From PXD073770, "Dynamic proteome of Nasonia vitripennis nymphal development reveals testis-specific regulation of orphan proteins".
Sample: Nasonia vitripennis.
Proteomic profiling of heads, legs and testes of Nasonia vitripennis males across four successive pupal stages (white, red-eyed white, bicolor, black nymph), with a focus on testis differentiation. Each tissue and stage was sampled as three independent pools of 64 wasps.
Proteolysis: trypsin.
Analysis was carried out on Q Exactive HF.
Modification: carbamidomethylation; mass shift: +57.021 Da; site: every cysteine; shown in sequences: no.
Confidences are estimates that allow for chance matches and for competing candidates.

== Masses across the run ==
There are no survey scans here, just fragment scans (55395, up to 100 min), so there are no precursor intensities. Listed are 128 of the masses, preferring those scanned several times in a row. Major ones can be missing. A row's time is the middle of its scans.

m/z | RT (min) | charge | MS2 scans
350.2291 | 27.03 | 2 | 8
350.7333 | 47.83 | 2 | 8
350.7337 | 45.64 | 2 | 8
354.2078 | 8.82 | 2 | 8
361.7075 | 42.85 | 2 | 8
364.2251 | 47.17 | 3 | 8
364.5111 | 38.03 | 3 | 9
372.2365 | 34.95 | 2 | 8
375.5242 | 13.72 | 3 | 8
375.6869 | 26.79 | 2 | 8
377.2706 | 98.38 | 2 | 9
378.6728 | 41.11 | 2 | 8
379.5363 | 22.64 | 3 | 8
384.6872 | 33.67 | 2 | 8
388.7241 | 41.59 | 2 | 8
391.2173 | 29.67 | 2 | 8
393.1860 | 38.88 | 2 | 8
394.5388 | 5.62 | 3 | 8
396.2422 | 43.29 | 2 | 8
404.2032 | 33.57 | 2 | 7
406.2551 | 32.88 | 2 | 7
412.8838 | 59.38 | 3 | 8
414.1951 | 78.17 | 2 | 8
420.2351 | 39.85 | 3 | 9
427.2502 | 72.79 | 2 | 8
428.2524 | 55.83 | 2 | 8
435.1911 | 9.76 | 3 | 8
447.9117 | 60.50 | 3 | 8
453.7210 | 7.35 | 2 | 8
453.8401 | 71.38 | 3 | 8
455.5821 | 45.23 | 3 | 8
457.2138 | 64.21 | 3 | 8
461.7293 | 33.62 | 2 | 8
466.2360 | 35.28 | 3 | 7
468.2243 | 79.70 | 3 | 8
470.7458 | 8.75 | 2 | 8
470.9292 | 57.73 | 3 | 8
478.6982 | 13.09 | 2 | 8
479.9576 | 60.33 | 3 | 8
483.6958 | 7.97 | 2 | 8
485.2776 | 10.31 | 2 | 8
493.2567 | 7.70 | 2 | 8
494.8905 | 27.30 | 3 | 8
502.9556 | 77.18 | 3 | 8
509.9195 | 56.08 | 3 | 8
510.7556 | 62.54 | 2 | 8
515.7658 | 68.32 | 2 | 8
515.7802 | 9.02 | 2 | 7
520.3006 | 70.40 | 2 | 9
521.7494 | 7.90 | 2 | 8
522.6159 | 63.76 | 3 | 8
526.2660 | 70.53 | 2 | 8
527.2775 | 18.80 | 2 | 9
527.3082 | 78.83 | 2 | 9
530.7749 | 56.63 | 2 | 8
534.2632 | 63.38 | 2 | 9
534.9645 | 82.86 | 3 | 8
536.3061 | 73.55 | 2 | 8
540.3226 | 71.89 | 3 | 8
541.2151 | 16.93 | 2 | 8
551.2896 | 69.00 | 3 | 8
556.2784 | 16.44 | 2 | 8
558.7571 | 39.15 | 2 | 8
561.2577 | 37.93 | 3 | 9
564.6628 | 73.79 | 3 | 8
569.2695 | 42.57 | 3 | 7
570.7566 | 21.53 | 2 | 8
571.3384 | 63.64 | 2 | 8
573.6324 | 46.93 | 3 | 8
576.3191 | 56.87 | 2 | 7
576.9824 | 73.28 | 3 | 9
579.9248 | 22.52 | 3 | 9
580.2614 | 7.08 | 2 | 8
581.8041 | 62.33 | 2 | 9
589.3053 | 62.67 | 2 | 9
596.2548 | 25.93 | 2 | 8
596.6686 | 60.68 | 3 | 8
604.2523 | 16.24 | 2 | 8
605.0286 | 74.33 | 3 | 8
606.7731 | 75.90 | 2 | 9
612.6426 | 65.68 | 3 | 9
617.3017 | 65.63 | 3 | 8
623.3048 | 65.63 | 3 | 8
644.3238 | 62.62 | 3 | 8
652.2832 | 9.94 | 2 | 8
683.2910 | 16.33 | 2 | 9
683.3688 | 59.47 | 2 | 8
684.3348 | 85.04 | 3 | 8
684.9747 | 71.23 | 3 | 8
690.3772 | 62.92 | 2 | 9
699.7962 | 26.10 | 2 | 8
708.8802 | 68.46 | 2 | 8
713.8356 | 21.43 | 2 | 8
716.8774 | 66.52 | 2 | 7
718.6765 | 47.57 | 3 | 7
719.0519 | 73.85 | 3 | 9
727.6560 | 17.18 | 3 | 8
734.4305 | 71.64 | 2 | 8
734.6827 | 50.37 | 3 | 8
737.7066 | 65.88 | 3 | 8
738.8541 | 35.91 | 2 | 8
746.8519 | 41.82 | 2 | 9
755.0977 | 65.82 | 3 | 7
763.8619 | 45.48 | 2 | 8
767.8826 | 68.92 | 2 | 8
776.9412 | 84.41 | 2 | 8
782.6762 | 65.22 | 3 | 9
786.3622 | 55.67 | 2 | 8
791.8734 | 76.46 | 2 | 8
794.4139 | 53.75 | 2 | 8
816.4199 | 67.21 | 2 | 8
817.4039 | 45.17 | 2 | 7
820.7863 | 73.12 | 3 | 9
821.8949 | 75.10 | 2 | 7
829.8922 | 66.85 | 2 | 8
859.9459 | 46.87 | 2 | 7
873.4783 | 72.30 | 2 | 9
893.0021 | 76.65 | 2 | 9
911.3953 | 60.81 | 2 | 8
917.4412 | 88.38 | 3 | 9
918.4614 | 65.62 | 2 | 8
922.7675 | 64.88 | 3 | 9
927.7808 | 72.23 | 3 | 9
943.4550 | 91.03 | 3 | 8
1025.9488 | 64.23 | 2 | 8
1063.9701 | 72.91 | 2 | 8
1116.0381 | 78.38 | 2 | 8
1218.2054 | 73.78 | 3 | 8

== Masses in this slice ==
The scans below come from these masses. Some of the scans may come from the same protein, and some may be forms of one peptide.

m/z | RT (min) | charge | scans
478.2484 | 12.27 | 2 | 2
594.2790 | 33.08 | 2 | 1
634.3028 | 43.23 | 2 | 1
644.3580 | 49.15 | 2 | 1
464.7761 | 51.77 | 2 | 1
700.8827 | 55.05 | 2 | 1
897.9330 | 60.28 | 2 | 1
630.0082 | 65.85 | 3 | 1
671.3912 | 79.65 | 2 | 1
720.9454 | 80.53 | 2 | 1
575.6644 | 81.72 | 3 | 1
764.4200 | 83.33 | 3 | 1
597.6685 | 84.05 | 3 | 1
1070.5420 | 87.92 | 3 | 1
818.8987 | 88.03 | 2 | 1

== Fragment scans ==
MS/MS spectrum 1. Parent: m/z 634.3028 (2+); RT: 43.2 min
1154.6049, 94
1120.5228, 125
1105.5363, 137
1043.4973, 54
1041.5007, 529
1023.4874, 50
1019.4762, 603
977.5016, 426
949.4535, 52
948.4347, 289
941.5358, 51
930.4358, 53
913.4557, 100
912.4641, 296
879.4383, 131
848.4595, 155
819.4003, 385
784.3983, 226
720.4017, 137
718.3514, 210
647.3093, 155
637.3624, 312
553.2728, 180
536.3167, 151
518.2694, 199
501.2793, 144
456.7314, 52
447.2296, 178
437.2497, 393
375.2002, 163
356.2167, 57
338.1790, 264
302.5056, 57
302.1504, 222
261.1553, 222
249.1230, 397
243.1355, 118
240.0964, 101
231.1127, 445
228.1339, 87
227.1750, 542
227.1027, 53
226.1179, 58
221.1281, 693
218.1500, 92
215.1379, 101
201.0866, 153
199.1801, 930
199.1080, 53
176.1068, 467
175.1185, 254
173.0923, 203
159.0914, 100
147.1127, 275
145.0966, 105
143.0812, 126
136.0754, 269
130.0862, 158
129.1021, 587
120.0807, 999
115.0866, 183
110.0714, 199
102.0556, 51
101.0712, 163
Peak assignments:
- y1 +K, 147.1127
- y2 +N, 261.1553
- y3 +W, 447.2296
- y4 +A, 518.2694
- y5 +E, 647.3093
- y6 +A, 718.3514
- y7 +T, 819.4003
- y8 +E, 948.4347
- y9 +A, 1019.4762
- y10 +T, 1120.5228
- b2 +FT, 249.1230
- y1-18, 129.1021
- y1-17, 130.0862
- y8-18, 930.4358
- b2-18, 231.1127
- b3-18, 302.1504
- a2, 221.1281
- Imm-E, 102.0556
- Imm-F, 120.0807
- Imm-W, 159.0914
Proposed peptides:
1. FTAETAEAWNK [confident]
Probably co-isolated: ILEQM[Oxidation]TVVYR, charge 2, m/z 634.34; its peaks: y1 175.1185, b2 227.1750, y2 338.1790, b3 356.2167, y3 437.2497, y4 536.3167, y5 637.3624, y6 784.3983, y7 912.4641, y8 1041.5007

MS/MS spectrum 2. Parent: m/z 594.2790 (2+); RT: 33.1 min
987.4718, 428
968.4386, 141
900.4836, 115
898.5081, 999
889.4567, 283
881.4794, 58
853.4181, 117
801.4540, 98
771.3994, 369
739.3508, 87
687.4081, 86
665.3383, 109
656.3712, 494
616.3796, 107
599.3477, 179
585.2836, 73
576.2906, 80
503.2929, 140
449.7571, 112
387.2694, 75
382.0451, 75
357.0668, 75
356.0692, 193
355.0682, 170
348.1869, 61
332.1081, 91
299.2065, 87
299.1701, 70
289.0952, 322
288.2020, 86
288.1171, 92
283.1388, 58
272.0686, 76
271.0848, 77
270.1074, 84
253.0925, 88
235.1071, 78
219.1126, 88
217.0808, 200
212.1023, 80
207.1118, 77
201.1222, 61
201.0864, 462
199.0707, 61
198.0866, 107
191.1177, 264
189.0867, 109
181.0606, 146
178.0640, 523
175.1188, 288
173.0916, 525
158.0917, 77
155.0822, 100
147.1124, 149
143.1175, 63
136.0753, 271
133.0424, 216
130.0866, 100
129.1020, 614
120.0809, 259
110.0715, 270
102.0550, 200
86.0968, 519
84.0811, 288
Peak assignments:
- y1 +R, 175.1188
- y2 +L, 288.2020
- y3 +V, 387.2694
- y5 +PD, 599.3477
- y6 +G, 656.3712
- y7 +D, 771.3994
- y9 +SE, 987.4718
- b2 +AE, 201.0864
- b3 +S, 288.1171
- y1-17, 158.0917
- b3-18, 270.1074
- a2, 173.0916
- int(SED), 332.1081
- Imm-L/I, 86.0968
- Imm-E, 102.0550
Proposed peptides:
1. AESEDGPDVLR [confident]
Probably co-isolated: CQPNAITLNR, charge 2, m/z 593.80; its peaks: b2 289.0952, y4 503.2929, y5 616.3796, y6 687.4081, y7 801.4540, y8 898.5081

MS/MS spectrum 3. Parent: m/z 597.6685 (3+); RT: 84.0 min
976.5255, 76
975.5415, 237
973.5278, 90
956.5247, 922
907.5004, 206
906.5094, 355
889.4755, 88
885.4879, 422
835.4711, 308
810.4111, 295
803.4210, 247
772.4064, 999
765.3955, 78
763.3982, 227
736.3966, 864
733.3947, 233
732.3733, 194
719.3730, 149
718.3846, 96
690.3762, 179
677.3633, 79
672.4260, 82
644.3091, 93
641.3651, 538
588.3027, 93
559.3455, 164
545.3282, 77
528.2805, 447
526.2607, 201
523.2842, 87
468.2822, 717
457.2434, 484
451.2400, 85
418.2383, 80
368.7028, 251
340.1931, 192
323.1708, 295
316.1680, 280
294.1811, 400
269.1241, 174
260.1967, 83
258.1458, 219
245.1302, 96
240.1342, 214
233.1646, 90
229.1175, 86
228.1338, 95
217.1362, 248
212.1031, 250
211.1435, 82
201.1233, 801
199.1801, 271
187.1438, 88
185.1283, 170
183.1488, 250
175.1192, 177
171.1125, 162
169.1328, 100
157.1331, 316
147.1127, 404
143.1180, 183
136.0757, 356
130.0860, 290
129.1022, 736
Peak assignments:
- y1 +K, 147.1127
- y2 +F, 294.1811
- y3 +Y, 457.2434
- y4 +A, 528.2805
- y5 +L, 641.3651
- y6 +M, 772.4064
- y7 +I, 885.4879
- y8 +A, 956.5247
- b2 +KE, 258.1458
- b4 +PI, 468.2822
- b6^2+ +PN, 340.1931
- b7 +G, 736.3966
- b7^2+, 368.7028
- b8 +V, 835.4711
- b8^2+, 418.2383
- b9 +A, 906.5094
- y1-18, 129.1022
- y1-17, 130.0860
- b2-18, 240.1342
- b7-18, 718.3846
- b7-17, 719.3730
- b9-17, 889.4755
- int(VA-28), 143.1180
- int(AI-28), 157.1331
- int(VA), 171.1125
- int(PI-28), 183.1488
- int(AI), 185.1283
- int(PI), 211.1435
- int(PN), 212.1031
- int(IM-28), 217.1362
- int(GVA), 228.1338
- int(IM), 245.1302
- int(PNG), 269.1241
- int(AIM), 316.1680
- Imm-Y, 136.0757
Proposed peptides:
1. KEPIPNGVAIMLAYFK [confident]

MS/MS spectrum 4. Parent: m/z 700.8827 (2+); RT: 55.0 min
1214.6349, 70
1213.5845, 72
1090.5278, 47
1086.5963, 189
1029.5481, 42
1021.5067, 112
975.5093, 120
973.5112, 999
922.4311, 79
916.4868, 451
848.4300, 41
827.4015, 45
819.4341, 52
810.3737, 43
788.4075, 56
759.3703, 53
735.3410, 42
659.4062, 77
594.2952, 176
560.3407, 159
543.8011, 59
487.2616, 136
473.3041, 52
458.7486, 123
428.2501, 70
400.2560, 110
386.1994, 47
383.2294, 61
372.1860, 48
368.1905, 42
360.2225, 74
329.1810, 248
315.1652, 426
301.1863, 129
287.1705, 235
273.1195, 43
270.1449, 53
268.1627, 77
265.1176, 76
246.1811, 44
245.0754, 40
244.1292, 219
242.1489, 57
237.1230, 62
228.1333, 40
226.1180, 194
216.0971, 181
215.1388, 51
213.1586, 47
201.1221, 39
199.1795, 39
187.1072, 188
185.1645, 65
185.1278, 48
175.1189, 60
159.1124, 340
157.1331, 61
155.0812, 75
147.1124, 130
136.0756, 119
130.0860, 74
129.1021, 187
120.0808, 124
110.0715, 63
Peak assignments:
- y1 +K, 147.1124
- y2 +V, 246.1811
- y3 +N, 360.2225
- y4 +L, 473.3041
- y5 +S, 560.3407
- y6 +V, 659.4062
- y7 +C, 819.4341
- y8 +P, 916.4868
- y8^2+, 458.7486
- y9 +G, 973.5112
- y9^2+, 487.2616
- y10 +I, 1086.5963
- y10^2+, 543.8011
- b2 +VS, 187.1072
- b3 +G, 244.1292
- b4 +A, 315.1652
- b5 +I, 428.2501
- y1-18, 129.1021
- y1-17, 130.0860
- b3-18, 226.1180
- a2, 159.1124
- a4, 287.1705
- a5, 400.2560
- int(GP), 155.0812
- int(AI-28), 157.1331
- int(AI), 185.1278
- int(SL), 201.1221
- int(SGA), 216.0971
- int(LN), 228.1333
- int(GAI), 242.1489
- int(IGP), 268.1627
- int(SGAI), 329.1810
Proposed peptides:
1. VSGAIGPCVSLNVK [confident]

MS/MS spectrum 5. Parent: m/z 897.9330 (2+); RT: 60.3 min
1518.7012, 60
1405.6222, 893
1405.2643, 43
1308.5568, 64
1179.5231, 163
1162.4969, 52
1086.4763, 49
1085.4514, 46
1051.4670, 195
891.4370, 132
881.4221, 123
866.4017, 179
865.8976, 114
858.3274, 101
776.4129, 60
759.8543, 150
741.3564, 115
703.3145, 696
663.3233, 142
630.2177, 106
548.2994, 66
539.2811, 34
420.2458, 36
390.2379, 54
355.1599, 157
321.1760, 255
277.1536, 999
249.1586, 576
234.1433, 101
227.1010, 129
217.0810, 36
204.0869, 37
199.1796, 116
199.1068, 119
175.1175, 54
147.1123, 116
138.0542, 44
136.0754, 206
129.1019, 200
Peak assignments:
- y1 +K, 147.1123
- y2 +S, 234.1433
- y3 +S, 321.1760
- y4 +V, 420.2458
- y5 +Q, 548.2994
- y6 +D, 663.3233
- y7 +I, 776.4129
- y8 +D, 891.4370
- y9 +C, 1051.4670
- y10 +Q, 1179.5231
- y11 +E, 1308.5568
- y12 +P, 1405.6222
- y12^2+, 703.3145
- y13 +I, 1518.7012
- y13^2+, 759.8543
- b2 +YL, 277.1536
- b3 +I, 390.2379
- y1-18, 129.1019
- y10-17, 1162.4969
- a2, 249.1586
- int(PE-28), 199.1068
- int(PE), 227.1010
- int(PEQ), 355.1599
- int(PEQCD), 630.2177
- Imm-Y, 136.0754
Proposed peptides:
1. YLIPEQCDIDQVSSK [confident]

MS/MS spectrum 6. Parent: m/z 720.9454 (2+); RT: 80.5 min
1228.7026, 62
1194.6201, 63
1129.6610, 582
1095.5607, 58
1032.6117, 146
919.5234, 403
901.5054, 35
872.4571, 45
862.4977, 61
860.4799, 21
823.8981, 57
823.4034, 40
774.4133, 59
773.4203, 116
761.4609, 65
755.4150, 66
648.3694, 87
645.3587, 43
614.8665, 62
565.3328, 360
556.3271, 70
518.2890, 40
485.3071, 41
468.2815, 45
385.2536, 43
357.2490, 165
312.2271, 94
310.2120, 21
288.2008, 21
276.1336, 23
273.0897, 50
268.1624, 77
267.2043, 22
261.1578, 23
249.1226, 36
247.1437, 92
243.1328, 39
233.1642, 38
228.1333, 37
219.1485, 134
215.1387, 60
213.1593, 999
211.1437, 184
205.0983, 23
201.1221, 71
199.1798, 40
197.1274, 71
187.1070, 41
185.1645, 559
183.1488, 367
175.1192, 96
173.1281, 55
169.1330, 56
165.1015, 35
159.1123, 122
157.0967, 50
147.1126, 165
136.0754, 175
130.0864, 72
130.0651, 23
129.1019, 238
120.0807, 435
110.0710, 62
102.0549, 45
Peak assignments:
- y1 +K, 147.1126
- y3 +PI, 357.2490
- y4 +Q, 485.3071
- y5 +Y, 648.3694
- y6 +L, 761.4609
- y7 +T, 862.4977
- y8 +G, 919.5234
- y9 +L, 1032.6117
- y10 +P, 1129.6610
- y10^2+, 565.3328
- y11^2+ +V, 614.8665
- b2 +LV, 213.1593
- b3 +V, 312.2271
- y1-18, 129.1019
- y1-17, 130.0864
- y4-17, 468.2815
- y8-18, 901.5054
- y10-18^2+, 556.3271
- a2, 185.1645
- int(VP-28), 169.1330
- int(PL-28), 183.1488
- int(VP), 197.1274
- int(PL), 211.1437
- int(TL), 215.1387
- int(PLG), 268.1624
- int(VPL), 310.2120
- int(PLGTLY), 645.3587
- Imm-Y, 136.0754
Proposed peptides:
1. LVVPLGTLYQPIK [confident]

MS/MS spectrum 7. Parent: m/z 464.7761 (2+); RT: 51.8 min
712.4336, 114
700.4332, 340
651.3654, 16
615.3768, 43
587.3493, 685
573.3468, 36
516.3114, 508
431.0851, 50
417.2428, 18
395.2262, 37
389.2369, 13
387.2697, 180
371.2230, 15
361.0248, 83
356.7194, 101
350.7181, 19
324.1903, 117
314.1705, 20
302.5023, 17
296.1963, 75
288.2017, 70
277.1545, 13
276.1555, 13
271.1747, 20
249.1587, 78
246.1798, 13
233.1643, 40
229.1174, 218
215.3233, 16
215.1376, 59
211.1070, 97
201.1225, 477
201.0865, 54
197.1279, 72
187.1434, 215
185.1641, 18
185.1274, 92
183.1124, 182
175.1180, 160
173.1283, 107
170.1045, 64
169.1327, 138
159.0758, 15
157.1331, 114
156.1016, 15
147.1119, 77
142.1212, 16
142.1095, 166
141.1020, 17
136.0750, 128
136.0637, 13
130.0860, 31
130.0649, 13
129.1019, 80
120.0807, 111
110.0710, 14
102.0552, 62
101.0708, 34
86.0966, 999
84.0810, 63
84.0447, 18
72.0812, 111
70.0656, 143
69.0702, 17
Peak assignments:
- y1 +R, 175.1180
- y2 +L, 288.2017
- y3 +V, 387.2697
- y4 +E, 516.3114
- y5 +A, 587.3493
- y6 +I, 700.4332
- y6^2+, 350.7181
- b2 +EV, 229.1174
- y2-17, 271.1747
- b2-18, 211.1070
- b3-18, 324.1903
- b4-18, 395.2262
- a1, 102.0552
- a2, 201.1225
- int(IA-28), 157.1331
- int(IA), 185.1274
- int(AE), 201.0865
- int(IAE), 314.1705
- Imm-V, 72.0812
- Imm-E-18, 84.0447
- Imm-L/I, 86.0966
Proposed peptides:
1. EVIAEVLR [confident]

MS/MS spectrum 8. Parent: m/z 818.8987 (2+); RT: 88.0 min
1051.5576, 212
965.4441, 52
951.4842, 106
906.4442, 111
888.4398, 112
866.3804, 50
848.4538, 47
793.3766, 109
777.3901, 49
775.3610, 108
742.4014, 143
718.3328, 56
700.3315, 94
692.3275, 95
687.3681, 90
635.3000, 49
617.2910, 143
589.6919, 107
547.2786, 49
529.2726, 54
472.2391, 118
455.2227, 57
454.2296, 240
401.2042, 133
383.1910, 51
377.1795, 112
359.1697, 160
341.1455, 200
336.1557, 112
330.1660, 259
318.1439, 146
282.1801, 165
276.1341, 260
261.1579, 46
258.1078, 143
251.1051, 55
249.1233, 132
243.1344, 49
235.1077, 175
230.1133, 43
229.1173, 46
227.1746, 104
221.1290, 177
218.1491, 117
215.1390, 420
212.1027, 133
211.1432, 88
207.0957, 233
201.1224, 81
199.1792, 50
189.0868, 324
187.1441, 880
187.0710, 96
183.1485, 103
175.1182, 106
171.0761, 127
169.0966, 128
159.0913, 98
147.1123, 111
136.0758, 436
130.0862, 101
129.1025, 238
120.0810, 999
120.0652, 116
Peak assignments:
- y1 +T, 120.0652
- y2 +S, 207.0957
- y4 +TF, 455.2227
- b2 +TI, 215.1390
- b3 +D, 330.1660
- b4 +A, 401.2042
- b5 +A, 472.2391
- b6 +Y, 635.3000
- b8 +TG, 793.3766
- b9 +I, 906.4442
- y2-18, 189.0868
- y3-18, 336.1557
- b4-18, 383.1910
- b5-18, 454.2296
- b6-18, 617.2910
- b7-18, 718.3328
- b8-18, 775.3610
- b9-18, 888.4398
- a2, 187.1441
- int(DA), 187.0710
- int(ID-28), 201.1224
- int(QT-18), 212.1027
- int(TF-28), 221.1290
- int(ID), 229.1173
- int(QT), 230.1133
- int(AY), 235.1077
- int(TF), 249.1233
- int(DAA), 258.1078
- int(IF), 261.1579
- int(FQ), 276.1341
- int(FQT-18), 359.1697
- int(FQT), 377.1795
- Imm-F, 120.0810
- Imm-Y, 136.0758
Proposed peptides:
1. TIDAAYTGIFQTFST picked at isotope +1 [confident]

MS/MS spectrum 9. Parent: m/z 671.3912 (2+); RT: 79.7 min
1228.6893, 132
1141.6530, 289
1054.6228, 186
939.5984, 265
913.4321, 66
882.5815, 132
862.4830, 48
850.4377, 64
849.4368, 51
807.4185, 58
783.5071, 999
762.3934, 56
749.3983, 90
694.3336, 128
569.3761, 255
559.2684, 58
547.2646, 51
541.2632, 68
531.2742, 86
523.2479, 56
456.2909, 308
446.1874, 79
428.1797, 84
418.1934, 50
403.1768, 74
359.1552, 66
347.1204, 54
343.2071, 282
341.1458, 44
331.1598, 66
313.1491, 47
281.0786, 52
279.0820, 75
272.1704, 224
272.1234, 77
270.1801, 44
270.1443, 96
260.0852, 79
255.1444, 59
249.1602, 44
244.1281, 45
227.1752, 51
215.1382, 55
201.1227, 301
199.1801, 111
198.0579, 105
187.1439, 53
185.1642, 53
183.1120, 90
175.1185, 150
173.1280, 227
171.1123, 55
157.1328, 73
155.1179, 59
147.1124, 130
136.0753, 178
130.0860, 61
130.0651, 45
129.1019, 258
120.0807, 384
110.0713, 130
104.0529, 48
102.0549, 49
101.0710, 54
Peak assignments:
- y1 +R, 175.1185
- y2 +P, 272.1704
- y3 +A, 343.2071
- y4 +L, 456.2909
- y5 +I, 569.3761
- y7 +LT, 783.5071
- y8 +V, 882.5815
- y9 +G, 939.5984
- y10 +D, 1054.6228
- y11 +S, 1141.6530
- y12 +S, 1228.6893
- b2 +LS, 201.1227
- b4 +SD, 403.1768
- b6 +GV, 559.2684
- y2-17, 255.1444
- b2-18, 183.1120
- b3-18, 270.1443
- b6-18, 541.2632
- a2, 173.1280
- a6, 531.2742
- int(LT-28), 187.1439
- int(IL-28), 199.1801
- int(LT), 215.1382
- int(IL), 227.1752
- int(SDG), 260.0852
- int(GVL), 270.1801
- int(DGV), 272.1234
- int(SSDG), 347.1204
- int(SDGV), 359.1552
Proposed peptides:
1. LSSDGVLTILAPR [confident]

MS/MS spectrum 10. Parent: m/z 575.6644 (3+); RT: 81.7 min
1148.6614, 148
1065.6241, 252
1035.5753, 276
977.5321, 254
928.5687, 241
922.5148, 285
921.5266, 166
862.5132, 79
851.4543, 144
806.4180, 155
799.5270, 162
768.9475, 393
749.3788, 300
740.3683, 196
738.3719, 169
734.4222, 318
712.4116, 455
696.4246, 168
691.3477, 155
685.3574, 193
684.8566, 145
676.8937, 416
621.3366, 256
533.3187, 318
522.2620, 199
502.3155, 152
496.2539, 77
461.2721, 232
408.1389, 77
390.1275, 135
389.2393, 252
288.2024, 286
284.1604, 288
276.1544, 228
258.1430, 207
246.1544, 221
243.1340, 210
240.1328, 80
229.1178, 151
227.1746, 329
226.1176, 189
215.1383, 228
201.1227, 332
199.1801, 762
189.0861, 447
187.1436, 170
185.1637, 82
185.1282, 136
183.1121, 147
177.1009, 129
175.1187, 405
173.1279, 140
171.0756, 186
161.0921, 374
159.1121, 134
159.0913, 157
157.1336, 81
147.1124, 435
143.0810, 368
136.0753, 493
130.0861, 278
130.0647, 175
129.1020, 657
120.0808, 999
Peak assignments:
- y1 +K, 147.1124
- y2 +E, 276.1544
- y3 +I, 389.2393
- y4 +I, 502.3155
- y7 +IAI, 799.5270
- y8 +E, 928.5687
- y9 +H, 1065.6241
- y9^2+, 533.3187
- y12^2+ +SSI, 676.8937
- y13^2+ +A, 712.4116
- y14^2+ +L, 768.9475
- b2 +ST, 189.0861
- y1-18, 129.1020
- y1-17, 130.0861
- y2-18, 258.1430
- b2-18, 171.0756
- b3-18, 284.1604
- a2, 161.0921
Proposed peptides:
1. STLASSIHEIAIIIEK [confident]
Probably co-isolated: LLEYDIDKLVFEAR, charge 3, m/z 575.31; its peaks: y1 175.1187, b2 227.1746, y2 246.1544, y4 522.2620, y5 621.3366, y6 734.4222, y7 862.5132, y8 977.5321

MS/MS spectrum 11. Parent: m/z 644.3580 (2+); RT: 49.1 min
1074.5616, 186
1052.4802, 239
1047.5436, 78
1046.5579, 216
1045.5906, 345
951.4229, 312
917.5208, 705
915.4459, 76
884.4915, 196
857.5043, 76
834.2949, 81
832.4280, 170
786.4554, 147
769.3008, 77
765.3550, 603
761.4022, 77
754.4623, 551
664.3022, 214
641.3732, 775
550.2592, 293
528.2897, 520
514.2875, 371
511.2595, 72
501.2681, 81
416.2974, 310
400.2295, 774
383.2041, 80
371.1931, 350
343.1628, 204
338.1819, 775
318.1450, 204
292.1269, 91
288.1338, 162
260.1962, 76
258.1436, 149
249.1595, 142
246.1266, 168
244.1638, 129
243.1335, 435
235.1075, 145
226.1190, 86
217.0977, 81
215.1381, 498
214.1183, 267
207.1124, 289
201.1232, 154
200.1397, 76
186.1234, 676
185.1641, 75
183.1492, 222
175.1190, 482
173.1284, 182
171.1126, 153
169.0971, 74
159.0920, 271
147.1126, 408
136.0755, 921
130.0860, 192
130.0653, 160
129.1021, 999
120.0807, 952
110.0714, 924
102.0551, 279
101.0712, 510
Peak assignments:
- y1 +R, 175.1190
- y3 +PQ, 400.2295
- y4 +Q, 528.2897
- y5 +I, 641.3732
- y6 +L, 754.4623
- y7 +Y, 917.5208
- b2 +LE, 243.1335
- b3 +Q, 371.1931
- y3-17, 383.2041
- y4-17, 511.2595
- a2, 215.1381
- Imm-Q, 101.0712
- Imm-E, 102.0551
- Imm-Y, 136.0755
Proposed peptides:
1. LEQYLIQPQR [confident]
Probably co-isolated: FSTWTNPDYR, charge 2, m/z 643.79; its peaks: b2 235.1075, y2 338.1819, y4 550.2592, y5 664.3022, y6 765.3550, y8 1052.4802

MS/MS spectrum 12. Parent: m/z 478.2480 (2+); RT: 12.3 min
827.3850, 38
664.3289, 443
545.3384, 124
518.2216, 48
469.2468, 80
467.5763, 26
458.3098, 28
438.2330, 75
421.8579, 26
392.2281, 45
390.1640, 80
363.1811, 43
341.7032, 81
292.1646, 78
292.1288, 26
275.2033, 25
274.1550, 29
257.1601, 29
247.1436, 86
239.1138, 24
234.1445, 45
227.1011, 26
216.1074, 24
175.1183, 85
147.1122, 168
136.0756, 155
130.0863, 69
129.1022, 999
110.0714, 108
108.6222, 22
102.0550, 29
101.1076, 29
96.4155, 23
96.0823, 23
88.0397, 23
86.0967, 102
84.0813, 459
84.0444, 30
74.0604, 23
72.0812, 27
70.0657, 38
Peak assignments:
- y1 +K, 147.1122
- y3 +YQ, 438.2330
- y5 +PE, 664.3289
- y6 +Y, 827.3850
- b2 +KY, 292.1646
- y1-18, 129.1022
- y1-17, 130.0863
- y2-18, 257.1601
- b2-18, 274.1550
- a1, 101.1076
- int(YPE), 390.1640
- int(PEYQ), 518.2216
- Imm-P, 70.0657
- Imm-E-18, 84.0444
- Imm-K-17, 84.0813
- Imm-E, 102.0550
- Imm-Y, 136.0756
Proposed peptides:
1. KYPEYQK [confident]

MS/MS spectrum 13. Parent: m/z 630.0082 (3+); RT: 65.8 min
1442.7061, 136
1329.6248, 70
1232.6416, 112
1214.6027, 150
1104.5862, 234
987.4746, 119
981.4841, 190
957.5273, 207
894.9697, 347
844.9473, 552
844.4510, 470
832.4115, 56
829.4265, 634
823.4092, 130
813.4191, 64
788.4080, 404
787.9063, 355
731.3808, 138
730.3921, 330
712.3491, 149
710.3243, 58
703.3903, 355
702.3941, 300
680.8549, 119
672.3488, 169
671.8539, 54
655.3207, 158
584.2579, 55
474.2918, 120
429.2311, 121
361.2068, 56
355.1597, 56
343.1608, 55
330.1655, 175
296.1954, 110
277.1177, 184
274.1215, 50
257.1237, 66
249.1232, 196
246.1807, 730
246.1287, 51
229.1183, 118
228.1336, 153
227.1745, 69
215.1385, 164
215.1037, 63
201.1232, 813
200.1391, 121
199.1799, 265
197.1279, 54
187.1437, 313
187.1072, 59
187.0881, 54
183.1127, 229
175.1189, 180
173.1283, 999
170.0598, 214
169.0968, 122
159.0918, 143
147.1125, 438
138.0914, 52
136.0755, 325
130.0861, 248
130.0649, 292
Peak assignments:
- y1 +K, 147.1125
- y2 +V, 246.1807
- y3 +D, 361.2068
- y4 +I, 474.2918
- y7 +PEE, 829.4265
- y8 +K, 957.5273
- y9 +F, 1104.5862
- y10 +Q, 1232.6416
- y11^2+ +Q, 680.8549
- y12^2+ +V, 730.3921
- y13^2+ +D, 787.9063
- y14^2+ +L, 844.4510
- y15^2+ +T, 894.9697
- b2 +VT, 201.1232
- b4 +LD, 429.2311
- y1-17, 130.0861
- y11-18^2+, 671.8539
- y11-17^2+, 672.3488
- b2-18, 183.1127
- b3-18, 296.1954
- a2, 173.1283
- int(DV-28), 187.1072
- int(TL-28), 187.1437
- int(TL-18), 197.1279
- int(VQ-28), 200.1391
- int(DV), 215.1037
- int(TL), 215.1385
- int(VQ), 228.1336
- int(LD), 229.1183
- int(QQ), 257.1237
- int(TLD), 330.1655
- int(DVQ), 343.1608
- int(PEEID), 584.2579
- y13^2+ 13C, 788.4080
- y14^2+ 13C, 844.9473
Proposed peptides:
1. VTLDVQQFKPEEIDVK [confident]

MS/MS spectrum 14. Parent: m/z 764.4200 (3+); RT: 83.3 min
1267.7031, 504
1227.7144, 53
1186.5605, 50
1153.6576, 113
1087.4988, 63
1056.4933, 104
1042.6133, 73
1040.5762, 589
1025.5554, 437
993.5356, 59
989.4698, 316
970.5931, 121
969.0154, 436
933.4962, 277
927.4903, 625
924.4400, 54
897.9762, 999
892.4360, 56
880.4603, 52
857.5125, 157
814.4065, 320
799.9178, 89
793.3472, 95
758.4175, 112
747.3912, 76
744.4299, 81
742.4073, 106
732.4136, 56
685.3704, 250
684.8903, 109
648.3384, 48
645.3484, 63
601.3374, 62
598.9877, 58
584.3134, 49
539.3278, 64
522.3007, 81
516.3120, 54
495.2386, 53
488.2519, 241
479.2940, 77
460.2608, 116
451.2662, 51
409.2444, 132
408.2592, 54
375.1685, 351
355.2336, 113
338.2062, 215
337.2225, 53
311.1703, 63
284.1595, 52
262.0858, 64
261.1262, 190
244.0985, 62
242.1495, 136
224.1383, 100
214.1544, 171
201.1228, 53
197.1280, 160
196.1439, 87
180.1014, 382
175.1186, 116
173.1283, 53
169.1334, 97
Peak assignments:
- y1 +R, 175.1186
- y13^2+, 684.8903
- y14^2+ +D, 742.4073
- y15^2+ +D, 799.9178
- y17^2+ +PV, 897.9762
- y18^2+ +A, 933.4962
- y19^2+ +A, 969.0154
- y20^2+ +L, 1025.5554
- b2 +QL, 242.1495
- b3 +L, 355.2336
- b2-18, 224.1383
- b3-18, 337.2225
- b3-17, 338.2062
- b4-18, 408.2592
- b4-17, 409.2444
- b5-18, 479.2940
- a2, 214.1544
- precursor-18^3+, 758.4175
Proposed peptides:
1. QLLAAPVDDAAEILAGRFPAPR [probable]

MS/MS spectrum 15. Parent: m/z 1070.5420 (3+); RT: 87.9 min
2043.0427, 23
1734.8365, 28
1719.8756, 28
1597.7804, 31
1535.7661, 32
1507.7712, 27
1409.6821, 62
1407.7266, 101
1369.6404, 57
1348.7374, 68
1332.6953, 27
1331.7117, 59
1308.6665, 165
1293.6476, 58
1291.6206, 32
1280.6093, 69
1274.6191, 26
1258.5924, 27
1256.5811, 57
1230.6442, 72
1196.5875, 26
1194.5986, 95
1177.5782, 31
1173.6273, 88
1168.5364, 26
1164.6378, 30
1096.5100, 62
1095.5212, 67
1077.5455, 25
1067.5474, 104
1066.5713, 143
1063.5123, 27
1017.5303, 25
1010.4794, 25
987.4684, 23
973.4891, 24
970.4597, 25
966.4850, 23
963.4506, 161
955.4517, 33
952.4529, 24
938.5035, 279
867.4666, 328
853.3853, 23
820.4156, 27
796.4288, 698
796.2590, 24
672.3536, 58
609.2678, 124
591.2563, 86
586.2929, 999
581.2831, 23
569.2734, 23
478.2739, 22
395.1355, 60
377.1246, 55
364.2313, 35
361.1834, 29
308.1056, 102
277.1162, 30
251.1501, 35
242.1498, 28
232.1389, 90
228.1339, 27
Peak assignments:
- y2 +GR, 232.1389
- y3 +E, 361.1834
- y5 +PQ, 586.2929
- y7 +PI, 796.4288
- y8 +A, 867.4666
- y9 +A, 938.5035
- y10 +Q, 1066.5713
- y12 +NQ, 1308.6665
- y13 +V, 1407.7266
- y18, 2043.0427
- b2 +FC, 308.1056
- b3 +S, 395.1355
- b5 +LT, 609.2678
- b10, 1096.5100
- b12 +AL, 1280.6093
- y5-17, 569.2734
- y11-17, 1177.5782
- y12-17, 1291.6206
- b3-18, 377.1246
- b5-18, 591.2563
- b13-18, 1409.6821
- int(FE), 277.1162
Proposed peptides:
1. FCSLTPSTTTALFFEVVNQQAAPIPQEGR [probable]

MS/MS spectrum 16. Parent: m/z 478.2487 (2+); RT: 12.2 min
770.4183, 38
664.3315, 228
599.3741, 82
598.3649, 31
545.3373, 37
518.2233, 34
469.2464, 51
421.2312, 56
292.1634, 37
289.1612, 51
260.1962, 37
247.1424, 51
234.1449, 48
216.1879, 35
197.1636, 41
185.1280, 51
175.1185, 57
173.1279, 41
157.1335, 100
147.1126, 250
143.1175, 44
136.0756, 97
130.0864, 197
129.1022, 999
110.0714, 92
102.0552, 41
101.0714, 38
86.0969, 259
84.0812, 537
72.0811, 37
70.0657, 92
Same precursor as scan 12 and at about the same time. Shared peaks include scan 12's b2, y1 and y5.
Peak assignments:
- y1 +K, 147.1126
- y5, 664.3315
- b2 +KY, 292.1634
- y1-18, 129.1022
- y1-17, 130.0864
- precursor-18^2+, 469.2464
- int(PEYQ), 518.2233
- Imm-P, 70.0657
- Imm-K-17, 84.0812
- Imm-Q, 101.0714
- Imm-E, 102.0552
- Imm-Y, 136.0756
Proposed peptides:
1. KYPEYQK [likely]

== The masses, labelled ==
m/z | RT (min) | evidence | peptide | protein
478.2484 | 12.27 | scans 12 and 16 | KYPEYQK | Globin domain-containing protein (A0A7M7QNE8)
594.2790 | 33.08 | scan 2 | AESEDGPDVLR | Protein transport protein SEC23 (A0A7M7GDQ9)
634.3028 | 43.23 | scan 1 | FTAETAEAWNK | Globin domain-containing protein (A0A7M7QNE8)
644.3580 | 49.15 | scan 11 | LEQYLIQPQR | SHSP domain-containing protein (A0A7M7GD14)
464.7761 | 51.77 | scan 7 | EVIAEVLR | Globin domain-containing protein (A0A7M7QNE8)
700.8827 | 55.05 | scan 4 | VSGAIGPCVSLNVK | Protein transport protein SEC23 (A0A7M7GDQ9)
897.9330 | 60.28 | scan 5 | YLIPEQCDIDQVSSK | SHSP domain-containing protein (A0A7M7GD14)
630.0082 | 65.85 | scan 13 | VTLDVQQFKPEEIDVK | SHSP domain-containing protein (A0A7M7GD14)
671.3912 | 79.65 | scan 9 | LSSDGVLTILAPR | SHSP domain-containing protein (A0A7M7GD14)
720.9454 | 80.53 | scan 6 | LVVPLGTLYQPIK | Protein transport protein SEC23 (A0A7M7GDQ9)
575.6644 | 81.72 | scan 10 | STLASSIHEIAIIIEK | Serine/threonine-protein phosphatase 4 regulatory subunit 1 (A0A7M7G4L5)
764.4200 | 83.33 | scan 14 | QLLAAPVDDAAEILAGRFPAPR | Protein transport protein SEC23 (A0A7M7GDQ9)
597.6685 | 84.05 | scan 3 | KEPIPNGVAIMLAYFK | Globin domain-containing protein (A0A7M7QNE8)
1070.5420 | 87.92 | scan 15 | FCSLTPSTTTALFFEVVNQQAAPIPQEGR | Protein transport protein SEC23 (A0A7M7GDQ9)
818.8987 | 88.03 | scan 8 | TIDAAYTGIFQTFST picked at isotope +1 | Globin domain-containing protein (A0A7M7QNE8)

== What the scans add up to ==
- Scans 1, 3, 7, 8 and 12: 5 peptides of Globin domain-containing protein (A0A7M7QNE8). These scans cover residues 119-141, 210-217 and 224-249 of its 249 residues. Scan 16 may belong here too.
- Scans 2, 4, 6, 14 and 15: 5 peptides of Protein transport protein SEC23 (100114786, A0A7M7GDQ9). These scans cover residues 34-46, 418-431, 450-478, 535-545 and 684-705 of its 773 residues.
- Scans 5, 9, 11 and 13: 4 peptides of SHSP domain-containing protein (100120971, A0A7M7GD14). These scans cover residues 41-50, 85-100 and 130-157 of its 191 residues.